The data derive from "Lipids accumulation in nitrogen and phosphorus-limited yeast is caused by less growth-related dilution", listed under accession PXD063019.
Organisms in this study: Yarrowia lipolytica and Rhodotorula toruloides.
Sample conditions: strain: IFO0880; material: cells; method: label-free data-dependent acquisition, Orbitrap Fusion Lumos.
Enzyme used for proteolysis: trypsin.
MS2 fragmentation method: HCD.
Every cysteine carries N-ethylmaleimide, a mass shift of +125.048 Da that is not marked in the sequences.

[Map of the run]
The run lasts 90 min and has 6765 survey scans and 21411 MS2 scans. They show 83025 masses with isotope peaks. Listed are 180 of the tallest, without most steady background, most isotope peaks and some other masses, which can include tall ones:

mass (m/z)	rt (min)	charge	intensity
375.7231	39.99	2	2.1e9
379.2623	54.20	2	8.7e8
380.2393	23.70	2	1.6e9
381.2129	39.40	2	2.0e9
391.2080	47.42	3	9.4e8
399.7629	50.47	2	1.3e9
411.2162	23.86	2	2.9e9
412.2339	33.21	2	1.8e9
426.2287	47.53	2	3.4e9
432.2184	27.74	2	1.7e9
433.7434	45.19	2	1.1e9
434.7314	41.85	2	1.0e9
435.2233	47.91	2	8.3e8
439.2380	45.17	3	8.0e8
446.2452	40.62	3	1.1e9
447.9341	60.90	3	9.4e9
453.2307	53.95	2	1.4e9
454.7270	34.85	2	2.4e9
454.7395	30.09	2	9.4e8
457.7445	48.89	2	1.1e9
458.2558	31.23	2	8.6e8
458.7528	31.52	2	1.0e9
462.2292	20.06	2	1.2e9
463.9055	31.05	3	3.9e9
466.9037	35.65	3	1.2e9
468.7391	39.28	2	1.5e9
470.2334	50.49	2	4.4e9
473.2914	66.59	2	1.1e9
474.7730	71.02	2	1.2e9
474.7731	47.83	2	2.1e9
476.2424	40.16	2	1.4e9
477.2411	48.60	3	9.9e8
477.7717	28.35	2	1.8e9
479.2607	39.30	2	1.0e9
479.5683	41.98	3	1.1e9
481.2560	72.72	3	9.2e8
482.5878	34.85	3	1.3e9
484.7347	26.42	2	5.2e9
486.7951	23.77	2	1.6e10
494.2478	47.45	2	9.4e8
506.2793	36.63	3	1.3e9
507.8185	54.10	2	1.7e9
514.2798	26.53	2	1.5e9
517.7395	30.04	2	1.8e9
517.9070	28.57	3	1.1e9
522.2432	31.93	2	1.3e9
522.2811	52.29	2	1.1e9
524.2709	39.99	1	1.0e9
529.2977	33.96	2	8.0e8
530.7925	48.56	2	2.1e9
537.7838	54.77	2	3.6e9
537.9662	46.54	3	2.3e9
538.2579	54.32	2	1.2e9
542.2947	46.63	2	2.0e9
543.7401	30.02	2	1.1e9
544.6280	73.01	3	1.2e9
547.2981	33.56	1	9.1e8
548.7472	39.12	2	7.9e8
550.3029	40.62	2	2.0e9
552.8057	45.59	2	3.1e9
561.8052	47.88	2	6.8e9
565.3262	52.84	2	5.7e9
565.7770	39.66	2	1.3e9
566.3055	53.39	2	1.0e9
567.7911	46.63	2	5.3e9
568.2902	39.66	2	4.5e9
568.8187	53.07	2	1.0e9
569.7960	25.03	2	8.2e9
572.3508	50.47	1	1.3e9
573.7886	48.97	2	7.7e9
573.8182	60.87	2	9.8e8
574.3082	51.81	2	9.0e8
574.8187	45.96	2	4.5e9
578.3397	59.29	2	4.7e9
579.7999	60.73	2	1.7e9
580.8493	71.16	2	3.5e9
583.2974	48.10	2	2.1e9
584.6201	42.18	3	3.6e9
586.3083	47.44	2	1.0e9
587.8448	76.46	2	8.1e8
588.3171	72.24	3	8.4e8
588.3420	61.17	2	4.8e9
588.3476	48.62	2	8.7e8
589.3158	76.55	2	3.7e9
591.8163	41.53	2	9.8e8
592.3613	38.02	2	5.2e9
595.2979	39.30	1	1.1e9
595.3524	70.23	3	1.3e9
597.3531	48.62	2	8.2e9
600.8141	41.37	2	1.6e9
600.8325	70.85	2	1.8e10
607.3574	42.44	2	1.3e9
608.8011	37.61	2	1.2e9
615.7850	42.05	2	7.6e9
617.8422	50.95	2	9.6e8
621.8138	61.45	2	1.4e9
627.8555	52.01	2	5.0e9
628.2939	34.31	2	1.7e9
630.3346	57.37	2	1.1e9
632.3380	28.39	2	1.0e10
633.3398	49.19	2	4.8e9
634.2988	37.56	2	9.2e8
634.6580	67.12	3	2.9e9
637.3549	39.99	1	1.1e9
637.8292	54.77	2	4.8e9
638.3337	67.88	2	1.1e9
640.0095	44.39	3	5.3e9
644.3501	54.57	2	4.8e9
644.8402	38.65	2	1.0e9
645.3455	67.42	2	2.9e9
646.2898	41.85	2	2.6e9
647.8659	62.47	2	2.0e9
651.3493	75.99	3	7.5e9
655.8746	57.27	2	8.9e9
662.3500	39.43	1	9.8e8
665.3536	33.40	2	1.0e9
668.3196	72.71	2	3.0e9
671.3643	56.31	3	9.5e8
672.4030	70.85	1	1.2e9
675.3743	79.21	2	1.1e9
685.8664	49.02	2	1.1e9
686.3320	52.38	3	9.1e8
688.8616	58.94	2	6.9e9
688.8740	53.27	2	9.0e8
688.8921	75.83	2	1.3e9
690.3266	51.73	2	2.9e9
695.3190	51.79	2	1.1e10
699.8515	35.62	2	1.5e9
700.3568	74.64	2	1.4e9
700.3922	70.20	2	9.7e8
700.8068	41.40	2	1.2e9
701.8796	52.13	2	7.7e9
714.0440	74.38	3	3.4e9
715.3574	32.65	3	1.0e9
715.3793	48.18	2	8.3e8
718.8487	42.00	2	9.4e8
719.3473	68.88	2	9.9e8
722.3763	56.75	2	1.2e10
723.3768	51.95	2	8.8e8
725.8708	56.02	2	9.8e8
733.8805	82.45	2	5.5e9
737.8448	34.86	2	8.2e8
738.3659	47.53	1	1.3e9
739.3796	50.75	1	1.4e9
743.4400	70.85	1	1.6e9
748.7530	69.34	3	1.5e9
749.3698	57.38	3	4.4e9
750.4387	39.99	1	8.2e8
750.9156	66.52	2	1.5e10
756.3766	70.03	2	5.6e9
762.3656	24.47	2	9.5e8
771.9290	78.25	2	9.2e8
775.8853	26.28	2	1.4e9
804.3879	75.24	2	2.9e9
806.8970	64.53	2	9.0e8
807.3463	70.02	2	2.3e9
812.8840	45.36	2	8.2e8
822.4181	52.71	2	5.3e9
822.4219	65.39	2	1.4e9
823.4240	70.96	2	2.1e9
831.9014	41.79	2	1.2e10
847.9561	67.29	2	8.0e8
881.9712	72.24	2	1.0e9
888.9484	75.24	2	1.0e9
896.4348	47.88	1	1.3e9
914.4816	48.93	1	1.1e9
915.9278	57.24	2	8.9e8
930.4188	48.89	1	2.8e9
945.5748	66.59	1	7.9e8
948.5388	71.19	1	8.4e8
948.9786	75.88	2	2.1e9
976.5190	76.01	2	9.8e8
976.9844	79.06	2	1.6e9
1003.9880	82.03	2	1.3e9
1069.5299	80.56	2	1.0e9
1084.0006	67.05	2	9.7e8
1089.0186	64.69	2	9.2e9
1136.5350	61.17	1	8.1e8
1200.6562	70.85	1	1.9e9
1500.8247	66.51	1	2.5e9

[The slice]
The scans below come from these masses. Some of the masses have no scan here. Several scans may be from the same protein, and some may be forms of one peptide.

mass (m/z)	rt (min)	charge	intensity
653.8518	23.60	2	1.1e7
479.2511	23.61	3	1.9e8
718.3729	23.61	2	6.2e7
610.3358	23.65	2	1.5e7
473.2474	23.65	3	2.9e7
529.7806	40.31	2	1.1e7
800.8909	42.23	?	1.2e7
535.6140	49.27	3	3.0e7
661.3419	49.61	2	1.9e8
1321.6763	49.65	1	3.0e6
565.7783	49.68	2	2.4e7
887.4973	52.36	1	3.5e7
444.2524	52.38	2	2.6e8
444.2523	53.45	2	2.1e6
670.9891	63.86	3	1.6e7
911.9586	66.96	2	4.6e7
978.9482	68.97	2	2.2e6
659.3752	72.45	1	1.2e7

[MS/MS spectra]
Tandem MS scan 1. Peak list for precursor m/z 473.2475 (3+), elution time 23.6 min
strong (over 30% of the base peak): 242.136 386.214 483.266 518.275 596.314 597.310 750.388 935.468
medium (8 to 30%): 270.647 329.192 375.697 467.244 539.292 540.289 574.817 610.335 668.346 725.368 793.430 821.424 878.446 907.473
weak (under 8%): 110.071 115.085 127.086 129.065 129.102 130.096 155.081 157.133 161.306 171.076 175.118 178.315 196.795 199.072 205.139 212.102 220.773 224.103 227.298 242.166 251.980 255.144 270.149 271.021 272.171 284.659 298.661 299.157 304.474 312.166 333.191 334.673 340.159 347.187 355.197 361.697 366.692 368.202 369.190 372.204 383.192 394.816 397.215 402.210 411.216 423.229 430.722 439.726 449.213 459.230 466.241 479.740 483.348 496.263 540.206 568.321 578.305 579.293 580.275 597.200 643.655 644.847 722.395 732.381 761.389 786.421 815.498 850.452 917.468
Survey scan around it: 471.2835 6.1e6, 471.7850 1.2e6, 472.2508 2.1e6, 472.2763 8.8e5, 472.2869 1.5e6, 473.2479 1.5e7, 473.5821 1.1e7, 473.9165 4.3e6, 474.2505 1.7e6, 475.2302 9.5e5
Peptide call: ES[-18.0106]ALRGPGAGGPGGPR (80%) or E[-18.0106]SALRGPGAGGPGGPR (10%)
Positional isomers that this scan does not fully resolve.
Peak annotations under the best match: 127.09 internal-GP-CO | 129.07 internal-GA | 155.08 internal-GP | 171.08 a2 | 175.12 y1 | 199.07 b2 | 212.10 internal-GPG | 242.14 y5(2+) | 255.14 y2-NH3 | 270.15 b5(2+) | 270.65 y6(2+) | 272.17 y2 | 298.66 b6(2+) | 299.16 y7(2+) | 312.17 y3-NH3 | 329.19 y3 | 334.67 y8(2+) | 340.16 internal-PGAGG | 347.19 b7(2+) | 355.20 a4 | 366.69 b8-H2O(2+) | 368.20 y4-H2O | 369.19 y4-NH3 | 375.70 b8(2+) | 383.19 b4 | 386.21 y4 | 402.21 b9-H2O(2+) | 411.22 b9(2+) | 430.72 b10-H2O(2+) | 439.73 b10(2+) | 459.23 b11-H2O(2+) | 466.24 y5-NH3 | 467.24 prec-H2O(3+) | 483.27 y5 | 518.28 y12(2+) | 539.29 b5 | 540.29 y6 | 568.32 a6 | 574.82 y13(2+) | 578.31 b6-H2O | 579.29 b6-NH3 | 596.31 b6 | 597.31 y7 | 610.34 y14(2+) | 644.85 y15(2+) | 668.35 y8 | 722.40 a8 | 725.37 y9 | 732.38 b8-H2O | 750.39 b8 | 793.43 a9 | 821.42 b9 | 850.45 a10 | 878.45 b10 | 907.47 a11 | 935.47 b11

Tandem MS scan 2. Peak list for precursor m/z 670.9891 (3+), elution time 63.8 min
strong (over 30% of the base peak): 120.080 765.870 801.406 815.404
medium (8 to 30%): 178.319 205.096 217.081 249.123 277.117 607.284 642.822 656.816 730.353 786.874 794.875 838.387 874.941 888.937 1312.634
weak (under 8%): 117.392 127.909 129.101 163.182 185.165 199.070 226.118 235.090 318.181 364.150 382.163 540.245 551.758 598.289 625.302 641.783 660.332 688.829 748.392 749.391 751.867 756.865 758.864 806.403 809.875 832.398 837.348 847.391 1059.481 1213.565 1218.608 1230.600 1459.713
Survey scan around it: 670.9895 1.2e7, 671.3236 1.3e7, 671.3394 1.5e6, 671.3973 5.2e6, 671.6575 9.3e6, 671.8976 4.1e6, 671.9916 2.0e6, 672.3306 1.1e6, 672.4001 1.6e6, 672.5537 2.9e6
Peptide call: FGIPIEGHHTETGPGVFES (90%)
Peak annotations: 120.08 imm(F) | 205.10 b2 | 217.08 y2-H2O | 235.09 y2 | 249.12 internal-FE-CO | 277.12 internal-FE | 318.18 b3 | 364.15 y3-H2O | 382.16 y3 | 660.33 b12(2+) | 688.83 b13(2+) | 756.87 b15-H2O(2+) | 765.87 b15(2+) | 806.40 b16-H2O(2+) | 815.40 b16(2+) | 838.39 y16-H2O(2+) | 847.39 y16(2+) | 888.94 b17(2+) | 1218.61 b11

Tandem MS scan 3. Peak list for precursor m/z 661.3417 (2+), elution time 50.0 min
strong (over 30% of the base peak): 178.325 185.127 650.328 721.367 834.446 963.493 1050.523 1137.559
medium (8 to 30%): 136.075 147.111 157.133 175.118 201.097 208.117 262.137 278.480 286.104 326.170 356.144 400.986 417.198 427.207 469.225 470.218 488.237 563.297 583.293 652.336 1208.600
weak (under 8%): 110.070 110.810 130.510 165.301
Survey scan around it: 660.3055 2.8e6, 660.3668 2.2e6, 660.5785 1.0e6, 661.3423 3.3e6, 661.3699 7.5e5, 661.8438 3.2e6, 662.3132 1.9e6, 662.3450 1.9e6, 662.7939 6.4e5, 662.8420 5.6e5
Peptide call: IASSELASGSLMR (99%)
Peak annotations: 157.13 a2 | 175.12 y1 | 185.13 b2 | 417.20 internal-SSEL | 488.24 b5 | 563.30 y5 | 650.33 y6 | 652.34 prec-H2O(2+) | 721.37 y7 | 834.45 y8 | 963.49 y9 | 1050.52 y10 | 1137.56 y11 | 1208.60 y12

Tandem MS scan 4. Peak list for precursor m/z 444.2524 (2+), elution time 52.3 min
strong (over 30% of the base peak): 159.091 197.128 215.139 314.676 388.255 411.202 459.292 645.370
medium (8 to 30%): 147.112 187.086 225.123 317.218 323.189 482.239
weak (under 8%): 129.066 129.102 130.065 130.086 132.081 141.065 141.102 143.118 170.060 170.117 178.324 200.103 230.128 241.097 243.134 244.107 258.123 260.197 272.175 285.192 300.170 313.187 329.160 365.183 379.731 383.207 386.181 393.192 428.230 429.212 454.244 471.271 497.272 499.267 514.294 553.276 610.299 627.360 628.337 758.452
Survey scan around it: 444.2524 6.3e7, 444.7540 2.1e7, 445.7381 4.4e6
Peptide call: ELWAAGIK (99%)
Peak annotations: 129.07 internal-AG | 129.10 y1-H2O | 130.09 y1-NH3 | 147.11 y1 | 159.09 imm(W) | 200.10 internal-AAG | 215.14 a2 | 225.12 b2-H2O | 230.13 internal-WA-CO | 243.13 b2 | 258.12 internal-WA | 260.20 y2 | 272.18 internal-LW-CO | 300.17 internal-LW | 313.19 internal-AAGI | 314.68 y6-NH3(2+) | 317.22 y3 | 323.19 y6(2+) | 329.16 internal-WAA | 379.73 y7(2+) | 386.18 internal-WAAG | 388.26 y4 | 411.20 b3-H2O | 429.21 b3 | 459.29 y5 | 482.24 b4-H2O | 553.28 b5-H2O | 610.30 b6-H2O | 645.37 y6 | 758.45 y7

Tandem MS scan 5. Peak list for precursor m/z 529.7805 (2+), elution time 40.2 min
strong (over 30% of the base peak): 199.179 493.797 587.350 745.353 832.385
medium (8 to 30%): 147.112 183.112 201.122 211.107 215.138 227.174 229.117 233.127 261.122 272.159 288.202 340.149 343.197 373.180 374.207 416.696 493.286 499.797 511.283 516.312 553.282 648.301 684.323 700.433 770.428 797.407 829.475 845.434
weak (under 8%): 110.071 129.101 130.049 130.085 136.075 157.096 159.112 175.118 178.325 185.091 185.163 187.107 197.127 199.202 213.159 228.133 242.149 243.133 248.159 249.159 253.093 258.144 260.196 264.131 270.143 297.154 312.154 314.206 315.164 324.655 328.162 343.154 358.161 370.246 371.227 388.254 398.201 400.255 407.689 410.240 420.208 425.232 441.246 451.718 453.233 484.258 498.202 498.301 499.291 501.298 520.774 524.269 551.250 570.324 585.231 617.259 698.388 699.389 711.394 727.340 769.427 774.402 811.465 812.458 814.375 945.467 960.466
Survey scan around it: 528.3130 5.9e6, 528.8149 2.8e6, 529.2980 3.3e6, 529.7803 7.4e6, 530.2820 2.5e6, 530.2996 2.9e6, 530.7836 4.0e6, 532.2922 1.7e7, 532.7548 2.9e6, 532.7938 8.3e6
Peptide call: IISPPMGDTK (99%)
Peak annotations: 129.10 y1-H2O | 130.09 y1-NH3 | 147.11 y1 | 199.18 a2 | 227.17 b2 | 248.16 y2 | 314.21 b3 | 324.66 y6(2+) | 373.18 y7(2+) | 407.69 y8-H2O(2+) | 416.70 y8(2+) | 420.21 y4 | 498.20 internal-PPMGD | 520.77 prec-H2O(2+) | 551.25 y5 | 648.30 y6 | 727.34 y7-H2O | 745.35 y7 | 814.38 y8-H2O | 832.39 y8 | 945.47 y9
Likely also present: EVELAQQIK, 2+, precursor 529.30. Ions: 229.12 b2 | 260.20 y2 | 358.16 b3 | 388.25 y3 | 516.31 y4 | 587.35 y5 | 700.43 y6 | 829.48 y7

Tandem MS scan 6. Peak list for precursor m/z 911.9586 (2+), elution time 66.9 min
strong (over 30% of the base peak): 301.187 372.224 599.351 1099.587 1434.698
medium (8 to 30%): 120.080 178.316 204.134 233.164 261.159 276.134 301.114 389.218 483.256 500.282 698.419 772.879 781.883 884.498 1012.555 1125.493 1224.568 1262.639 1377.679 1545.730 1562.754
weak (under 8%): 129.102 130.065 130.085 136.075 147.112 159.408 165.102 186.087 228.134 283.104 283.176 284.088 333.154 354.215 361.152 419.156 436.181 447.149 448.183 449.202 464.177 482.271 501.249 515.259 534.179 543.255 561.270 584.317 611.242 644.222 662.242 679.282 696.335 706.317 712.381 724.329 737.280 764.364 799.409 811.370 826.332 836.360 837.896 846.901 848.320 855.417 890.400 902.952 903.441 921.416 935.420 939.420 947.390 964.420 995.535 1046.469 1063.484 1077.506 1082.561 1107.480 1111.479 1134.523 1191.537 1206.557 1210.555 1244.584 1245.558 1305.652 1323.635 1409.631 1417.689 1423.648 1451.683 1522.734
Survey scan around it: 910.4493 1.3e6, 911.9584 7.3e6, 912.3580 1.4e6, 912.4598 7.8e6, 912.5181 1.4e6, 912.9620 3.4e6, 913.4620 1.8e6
Peptide call: IFQGDYSQWVVQAPGK (99%)
Peak annotations: 120.08 imm(F) | 129.10 y1-H2O | 130.09 y1-NH3 | 136.08 imm(Y) | 147.11 y1 | 186.09 internal-QG | 204.13 y2 | 228.13 internal-VQ | 233.16 a2 | 261.16 b2 | 276.13 internal-FQ | 283.18 y3-H2O | 301.11 internal-QGD | 301.19 y3 | 333.15 internal-FQG | 354.22 y4-H2O | 372.22 y4 | 389.22 b3 | 448.18 internal-FQGD | 464.18 internal-QGDY | 483.26 y5-NH3 | 500.28 y5 | 543.26 b5-H2O | 561.27 b5 | 599.35 y6 | 696.34 a6 | 698.42 y7 | 706.32 b6-H2O | 724.33 b6 | 772.88 y14-H2O(2+) | 781.88 y14(2+) | 846.90 y15-NH3(2+) | 855.42 y15(2+) | 884.50 y8 | 902.95 prec-H2O(2+) | 903.44 prec-NH3(2+) | 921.42 b8-H2O | 939.42 b8 | 995.54 y9-NH3 | 1012.56 y9 | 1082.56 y10-NH3 | 1099.59 y10 | 1107.48 b9-H2O | 1125.49 b9 | 1206.56 b10-H2O | 1224.57 b10 | 1323.64 b11 | 1377.68 y12 | 1434.70 y13 | 1451.68 b12 | 1522.73 b13 | 1545.73 y14-NH3 | 1562.75 y14

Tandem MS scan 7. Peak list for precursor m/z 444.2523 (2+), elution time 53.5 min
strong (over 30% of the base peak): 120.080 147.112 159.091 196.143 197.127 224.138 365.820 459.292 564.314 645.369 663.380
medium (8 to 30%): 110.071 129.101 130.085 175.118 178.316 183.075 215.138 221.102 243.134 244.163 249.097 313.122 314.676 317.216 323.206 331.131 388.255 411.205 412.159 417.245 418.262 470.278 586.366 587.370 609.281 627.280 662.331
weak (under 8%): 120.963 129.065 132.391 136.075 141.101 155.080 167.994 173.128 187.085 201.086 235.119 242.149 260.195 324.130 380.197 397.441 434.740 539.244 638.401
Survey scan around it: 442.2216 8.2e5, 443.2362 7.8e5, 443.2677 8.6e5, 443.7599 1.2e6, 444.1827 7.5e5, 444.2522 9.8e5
Same precursor as scan 4. The peaks in common include scan 4's b2, y1, y2, y3, y4, y5 and y6.
Peptide call: ELWAAGIK (99%)
Peak annotations: 129.10 y1-H2O | 130.09 y1-NH3 | 147.11 y1 | 159.09 imm(W) | 215.14 a2 | 242.15 internal-AGI | 243.13 b2 | 260.20 y2 | 314.68 y6-NH3(2+) | 317.22 y3 | 388.26 y4 | 411.21 b3-H2O | 459.29 y5 | 645.37 y6

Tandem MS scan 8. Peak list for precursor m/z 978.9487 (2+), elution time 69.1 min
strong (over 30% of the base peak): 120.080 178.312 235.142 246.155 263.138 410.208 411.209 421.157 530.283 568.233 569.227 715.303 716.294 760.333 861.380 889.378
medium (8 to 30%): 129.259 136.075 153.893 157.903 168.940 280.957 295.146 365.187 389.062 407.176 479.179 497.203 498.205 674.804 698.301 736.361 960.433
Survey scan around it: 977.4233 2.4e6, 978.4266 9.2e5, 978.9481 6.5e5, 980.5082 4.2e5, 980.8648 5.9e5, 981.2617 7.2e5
Peptide call: unassigned

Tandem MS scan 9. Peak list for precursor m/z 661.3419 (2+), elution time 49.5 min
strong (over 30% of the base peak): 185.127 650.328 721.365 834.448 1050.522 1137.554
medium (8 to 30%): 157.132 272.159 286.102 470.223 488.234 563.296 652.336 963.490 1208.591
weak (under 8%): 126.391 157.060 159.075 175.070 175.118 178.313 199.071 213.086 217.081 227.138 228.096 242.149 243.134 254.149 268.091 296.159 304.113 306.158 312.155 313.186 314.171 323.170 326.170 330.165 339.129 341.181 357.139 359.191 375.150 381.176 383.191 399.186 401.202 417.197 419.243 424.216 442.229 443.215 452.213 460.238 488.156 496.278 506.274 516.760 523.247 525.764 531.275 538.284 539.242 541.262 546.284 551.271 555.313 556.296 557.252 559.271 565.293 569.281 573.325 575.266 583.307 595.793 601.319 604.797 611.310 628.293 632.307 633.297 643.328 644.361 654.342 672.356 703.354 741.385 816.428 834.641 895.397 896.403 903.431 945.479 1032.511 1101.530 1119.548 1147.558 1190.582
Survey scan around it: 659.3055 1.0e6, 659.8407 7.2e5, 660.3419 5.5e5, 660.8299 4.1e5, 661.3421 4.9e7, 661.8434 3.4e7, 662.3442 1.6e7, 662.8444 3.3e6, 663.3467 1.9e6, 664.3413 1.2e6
Same precursor as scan 3 and at about the same time. The peaks in common include that scan's y5, y6, y7, y8, y9, y10, y11 and y12.
Peptide call: IASSELASGSLMR (99%)
Peak annotations: 157.06 internal-SS-H2O | 157.13 a2 | 159.08 internal-AS | 175.07 internal-SS | 175.12 y1 | 185.13 b2 | 199.07 internal-SE-H2O | 217.08 internal-SE | 243.13 internal-EL | 254.15 b3-H2O | 272.16 b3 | 286.10 internal-SSE-H2O | 296.16 internal-ELA-H2O | 304.11 internal-SSE | 306.16 y2 | 312.16 internal-SEL-H2O | 314.17 internal-ELA | 330.17 internal-SEL | 341.18 b4-H2O | 359.19 b4 | 375.15 internal-ASSE | 401.20 internal-SELA | 417.20 internal-SSEL | 419.24 y3 | 460.24 a5 | 470.22 b5-H2O | 488.23 b5 | 506.27 y4 | 516.76 y10-H2O(2+) | 525.76 y10(2+) | 563.30 y5 | 569.28 y11(2+) | 573.33 a6 | 583.31 b6-H2O | 595.79 y12-H2O(2+) | 601.32 b6 | 604.80 y12(2+) | 633.30 y6-NH3 | 644.36 a7 | 650.33 y6 | 652.34 prec-H2O(2+) | 654.34 b7-H2O | 672.36 b7 | 703.35 y7-H2O | 721.37 y7 | 834.45 y8 | 903.43 b10 | 945.48 y9-H2O | 963.49 y9 | 1032.51 y10-H2O | 1050.52 y10 | 1119.55 y11-H2O | 1137.55 y11 | 1147.56 b12 | 1190.58 y12-H2O | 1208.59 y12

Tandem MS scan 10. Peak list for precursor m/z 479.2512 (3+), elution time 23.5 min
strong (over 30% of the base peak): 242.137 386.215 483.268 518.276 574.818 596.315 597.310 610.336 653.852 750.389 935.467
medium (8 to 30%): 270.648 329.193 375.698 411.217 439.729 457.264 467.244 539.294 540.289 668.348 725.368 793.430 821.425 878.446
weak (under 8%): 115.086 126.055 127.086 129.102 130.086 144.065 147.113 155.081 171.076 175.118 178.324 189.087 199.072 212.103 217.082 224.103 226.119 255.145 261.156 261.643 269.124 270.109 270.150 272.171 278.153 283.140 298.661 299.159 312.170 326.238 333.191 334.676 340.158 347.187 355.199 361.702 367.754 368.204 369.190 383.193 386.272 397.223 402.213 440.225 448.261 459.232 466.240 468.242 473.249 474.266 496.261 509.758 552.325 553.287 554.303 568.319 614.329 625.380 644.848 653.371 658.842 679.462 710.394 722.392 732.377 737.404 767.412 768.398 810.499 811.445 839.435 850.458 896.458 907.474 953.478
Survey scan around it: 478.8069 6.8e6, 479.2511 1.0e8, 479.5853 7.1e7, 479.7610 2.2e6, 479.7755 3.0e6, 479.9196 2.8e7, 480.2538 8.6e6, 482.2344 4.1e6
Peptide call: ESALRGPGAGGPGGPR (99%)
Peak annotations: 127.09 internal-GP-CO | 155.08 internal-GP | 175.12 y1 | 189.09 a2 | 199.07 b2-H2O | 212.10 internal-GPG | 217.08 b2 | 226.12 internal-PGA | 242.14 y5(2+) | 255.15 y2-NH3 | 269.12 internal-GGPG | 270.11 b3-H2O | 270.15 b5-H2O(2+) | 270.65 y6(2+) | 272.17 y2 | 283.14 internal-GPGA | 298.66 b6-H2O(2+) | 299.16 y7(2+) | 312.17 y3-NH3 | 329.19 y3 | 334.68 y8(2+) | 347.19 b7-H2O(2+) | 368.20 y4-H2O | 369.19 y4-NH3 | 375.70 b8-H2O(2+) | 383.19 b4-H2O | 386.22 y4 | 411.22 b9-H2O(2+) | 439.73 b10-H2O(2+) | 440.23 y11(2+) | 466.24 y5-NH3 | 468.24 b11-H2O(2+) | 473.25 prec-H2O(3+) | 483.27 y5 | 509.76 y12-NH3(2+) | 518.28 y12(2+) | 539.29 b5-H2O | 540.29 y6 | 574.82 y13(2+) | 596.32 b6-H2O | 597.31 y7 | 610.34 y14(2+) | 614.33 b6 | 644.85 y15-H2O(2+) | 653.85 y15(2+) | 668.35 y8 | 725.37 y9 | 750.39 b8-H2O | 768.40 b8 | 811.45 a9 | 821.43 b9-H2O | 839.44 b9 | 878.45 b10-H2O | 896.46 b10 | 935.47 b11-H2O | 953.48 b11

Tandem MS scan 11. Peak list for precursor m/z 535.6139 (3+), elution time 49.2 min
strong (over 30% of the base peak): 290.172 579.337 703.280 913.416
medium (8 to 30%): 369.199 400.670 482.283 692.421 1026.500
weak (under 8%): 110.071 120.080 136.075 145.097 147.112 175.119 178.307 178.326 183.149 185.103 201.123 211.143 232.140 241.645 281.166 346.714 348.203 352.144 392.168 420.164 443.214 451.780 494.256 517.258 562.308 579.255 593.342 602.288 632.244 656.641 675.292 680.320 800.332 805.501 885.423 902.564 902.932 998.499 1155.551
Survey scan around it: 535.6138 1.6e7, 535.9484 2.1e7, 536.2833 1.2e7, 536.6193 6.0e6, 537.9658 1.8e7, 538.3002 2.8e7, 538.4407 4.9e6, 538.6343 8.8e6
Peptide call: [-17.0265]-QGNHPDAPILPLHGR (99%)
Peak annotations: 110.07 imm(H) | 175.12 y1 | 183.15 internal-PI-CO | 185.10 y3(2+) | 211.14 internal-PI | 232.14 y2 | 241.65 y4(2+) | 290.17 y5(2+) | 346.71 y6(2+) | 348.20 internal-PLH | 352.14 b7(2+) | 369.20 y3 | 392.17 a4 | 400.67 b8(2+) | 420.16 b4 | 451.78 y8(2+) | 482.28 y4 | 562.31 y5-NH3 | 579.34 y5 | 593.34 y11(2+) | 632.24 b6 | 692.42 y6 | 703.28 b7 | 800.33 b8 | 805.50 y7 | 885.42 a9 | 902.56 y8 | 913.42 b9 | 998.50 a10 | 1026.50 b10

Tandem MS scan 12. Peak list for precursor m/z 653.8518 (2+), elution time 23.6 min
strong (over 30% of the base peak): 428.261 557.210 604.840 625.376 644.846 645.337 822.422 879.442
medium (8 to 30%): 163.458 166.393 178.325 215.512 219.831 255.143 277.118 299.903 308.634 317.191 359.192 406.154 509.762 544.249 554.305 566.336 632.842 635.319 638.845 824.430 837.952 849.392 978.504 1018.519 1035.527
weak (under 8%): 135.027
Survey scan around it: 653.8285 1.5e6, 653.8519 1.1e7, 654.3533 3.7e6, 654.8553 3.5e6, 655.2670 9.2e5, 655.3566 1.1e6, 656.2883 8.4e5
Peptide call: SALRGPGAGGPGGPR (90%)
Peak annotations: 255.14 y2-NH3 | 428.26 b4 | 509.76 b13-NH3(2+) | 644.85 prec-H2O(2+) | 645.34 prec-NH3(2+) | 822.42 y10 | 824.43 b10 | 879.44 y11 | 978.50 b12 | 1018.52 b13-NH3 | 1035.53 b13

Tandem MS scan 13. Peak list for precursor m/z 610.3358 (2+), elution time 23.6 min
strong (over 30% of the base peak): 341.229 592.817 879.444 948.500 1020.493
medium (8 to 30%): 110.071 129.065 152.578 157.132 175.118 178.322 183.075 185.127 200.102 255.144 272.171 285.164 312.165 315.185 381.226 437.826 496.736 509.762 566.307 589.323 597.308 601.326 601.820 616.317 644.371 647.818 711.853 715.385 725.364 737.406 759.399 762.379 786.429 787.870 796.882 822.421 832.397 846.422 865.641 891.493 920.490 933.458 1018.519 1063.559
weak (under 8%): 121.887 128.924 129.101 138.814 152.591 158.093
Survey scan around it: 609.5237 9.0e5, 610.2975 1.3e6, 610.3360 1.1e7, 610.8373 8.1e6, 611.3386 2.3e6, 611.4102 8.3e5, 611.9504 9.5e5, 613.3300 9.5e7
Against scan 12, the neutral mass is about 87.03 Da lighter. Recurring here: scan 12's y10 and y11. Shifted by that mass: that scan's b4 to 341.23 (b3 here), b10 to 737.41 (b9 here), b13 to 948.50 (b12 here).
Peptide call: ALRGPGAGGPGGPR (99%)
Peak annotations: 129.07 internal-GA | 157.13 a2 | 158.09 y1-NH3 | 175.12 y1 | 185.13 b2 | 255.14 y2-NH3 | 272.17 y2 | 312.17 y3-NH3 | 341.23 b3 | 381.23 b4-NH3 | 509.76 y12-NH3(2+) | 566.31 y13-NH3(2+) | 597.31 y7 | 601.33 prec-H2O(2+) | 601.82 prec-NH3(2+) | 725.36 y9 | 737.41 b9 | 822.42 y10 | 879.44 y11 | 891.49 b11 | 948.50 b12 | 1018.52 y12-NH3

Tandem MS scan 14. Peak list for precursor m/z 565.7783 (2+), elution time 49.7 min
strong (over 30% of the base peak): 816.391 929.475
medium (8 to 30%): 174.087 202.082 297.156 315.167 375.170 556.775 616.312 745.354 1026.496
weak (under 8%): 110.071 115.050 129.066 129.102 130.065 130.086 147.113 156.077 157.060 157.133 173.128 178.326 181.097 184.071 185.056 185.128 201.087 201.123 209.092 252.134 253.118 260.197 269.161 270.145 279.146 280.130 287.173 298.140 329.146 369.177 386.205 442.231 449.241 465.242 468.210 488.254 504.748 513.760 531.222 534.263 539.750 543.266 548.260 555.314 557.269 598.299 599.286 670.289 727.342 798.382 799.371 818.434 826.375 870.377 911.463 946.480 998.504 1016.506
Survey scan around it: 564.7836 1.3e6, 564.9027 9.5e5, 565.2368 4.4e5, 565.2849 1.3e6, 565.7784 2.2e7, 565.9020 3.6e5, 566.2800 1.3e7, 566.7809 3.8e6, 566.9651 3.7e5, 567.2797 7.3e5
Peptide call: NSIAEQICK (99%)
Peak annotations: 129.10 y1-H2O | 130.09 y1-NH3 | 147.11 y1 | 157.13 internal-IA-CO | 173.13 internal-SI-CO | 174.09 a2 | 184.07 b2-H2O | 185.06 b2-NH3 | 185.13 internal-IA | 201.09 internal-AE | 201.12 internal-SI | 202.08 b2 | 287.17 a3 | 297.16 b3-H2O | 298.14 b3-NH3 | 315.17 b3 | 329.15 internal-AEQ | 369.18 b4-NH3 | 375.17 y2 | 386.21 b4 | 442.23 internal-IAEQ | 465.24 y7(2+) | 488.25 y3 | 556.78 prec-H2O(2+) | 557.27 prec-NH3(2+) | 598.30 y4-H2O | 599.29 y4-NH3 | 616.31 y4 | 727.34 y5-H2O | 745.35 y5 | 798.38 y6-H2O | 799.37 y6-NH3 | 816.39 y6 | 911.46 y7-H2O | 929.48 y7 | 998.50 y8-H2O | 1016.51 y8

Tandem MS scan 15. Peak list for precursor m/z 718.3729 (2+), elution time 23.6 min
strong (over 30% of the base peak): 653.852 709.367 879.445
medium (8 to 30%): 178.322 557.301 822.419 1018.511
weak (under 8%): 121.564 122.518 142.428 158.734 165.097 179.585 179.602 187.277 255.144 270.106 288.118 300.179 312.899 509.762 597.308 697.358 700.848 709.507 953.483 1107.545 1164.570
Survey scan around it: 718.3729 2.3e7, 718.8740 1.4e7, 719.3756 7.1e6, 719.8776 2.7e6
The same neutral mass as scan 10, at another charge and at about the same time. The peaks in common include scan 10's b11, y7 and y15(2+).
Peptide call: ESALRGPGAGGPGGPR (99%)
Peak annotations: 255.14 y2-NH3 | 270.11 b3-H2O | 288.12 b3 | 509.76 y12-NH3(2+) | 557.30 b5 | 597.31 y7 | 653.85 y15(2+) | 709.37 prec-H2O(2+) | 822.42 y10 | 879.45 y11 | 953.48 b11 | 1018.51 y12-NH3 | 1107.55 b13 | 1164.57 b14

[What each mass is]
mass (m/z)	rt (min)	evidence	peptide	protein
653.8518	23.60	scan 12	SALRGPGAGGPGGPR	Translation initiation factor IF-2 (A0A2T0AIY5)
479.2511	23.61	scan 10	ESALRGPGAGGPGGPR	Translation initiation factor IF-2 (A0A2T0AIY5)
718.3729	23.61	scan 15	ESALRGPGAGGPGGPR	Translation initiation factor IF-2 (A0A2T0AIY5)
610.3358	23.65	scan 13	ALRGPGAGGPGGPR	Translation initiation factor IF-2 (A0A2T0AIY5)
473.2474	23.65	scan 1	ES[-18.0106]ALRGPGAGGPGGPR (site uncertain)	Translation initiation factor IF-2 (A0A2T0AIY5)
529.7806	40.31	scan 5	IISPPMGDTK	BY PROTMAP: gi|472588501|gb|EMS25973.1| glutamine synthetase [Rhodosporidium toruloides NP11] gi|647396293|emb|CDR38329.1| RHTO0S03e08306g1_1 [Rhodosporidium toruloides] (A0A0K3C755)
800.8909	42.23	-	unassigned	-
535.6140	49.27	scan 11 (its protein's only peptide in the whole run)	[-17.0265]-QGNHPDAPILPLHGR	Phosphatidic acid phosphatase type 2/haloperoxidase domain-containing protein (A0A0K3CBR4) (rests on one peptide)
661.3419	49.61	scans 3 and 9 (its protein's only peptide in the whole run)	IASSELASGSLMR	Actin binding protein (A0A2T0A4S3) (rests on one peptide)
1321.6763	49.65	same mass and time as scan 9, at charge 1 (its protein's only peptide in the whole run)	IASSELASGSLMR	Actin binding protein (A0A2T0A4S3) (rests on one peptide)
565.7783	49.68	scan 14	NSIAEQICK	Translation initiation factor IF-2 (A0A2T0AIY5)
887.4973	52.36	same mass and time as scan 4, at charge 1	ELWAAGIK	histidine--tRNA ligase (A0A2T0AHM0)
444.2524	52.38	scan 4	ELWAAGIK	histidine--tRNA ligase (A0A2T0AHM0)
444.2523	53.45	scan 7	ELWAAGIK	histidine--tRNA ligase (A0A2T0AHM0)
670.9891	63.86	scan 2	FGIPIEGHHTETGPGVFES	BY PROTMAP: gi|472588501|gb|EMS25973.1| glutamine synthetase [Rhodosporidium toruloides NP11] gi|647396293|emb|CDR38329.1| RHTO0S03e08306g1_1 [Rhodosporidium toruloides] (A0A0K3C755)
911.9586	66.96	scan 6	IFQGDYSQWVVQAPGK	Translation initiation factor IF-2 (A0A2T0AIY5)
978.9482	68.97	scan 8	unassigned	-
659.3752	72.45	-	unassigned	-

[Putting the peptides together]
- Scans 1, 6, 10, 12, 13, 14 and 15: 5 peptides of Translation initiation factor IF-2 (AAT19DRAFT_9024, A0A2T0AIY5). These scans cover residues 134-149, 244-252 and 272-287 of its 327 residues.
- Scans 2 and 5: 2 peptides of BY PROTMAP: gi|472588501|gb|EMS25973.1| glutamine synthetase [Rhodosporidium toruloides NP11] gi|647396293|emb|CDR38329.1| RHTO0S03e08306g1_1 [Rhodosporidium toruloides] (FGENESH: predicted gene_1.524, A0A0K3C755). These scans cover residues 196-214 and 353-362 of its 478 residues.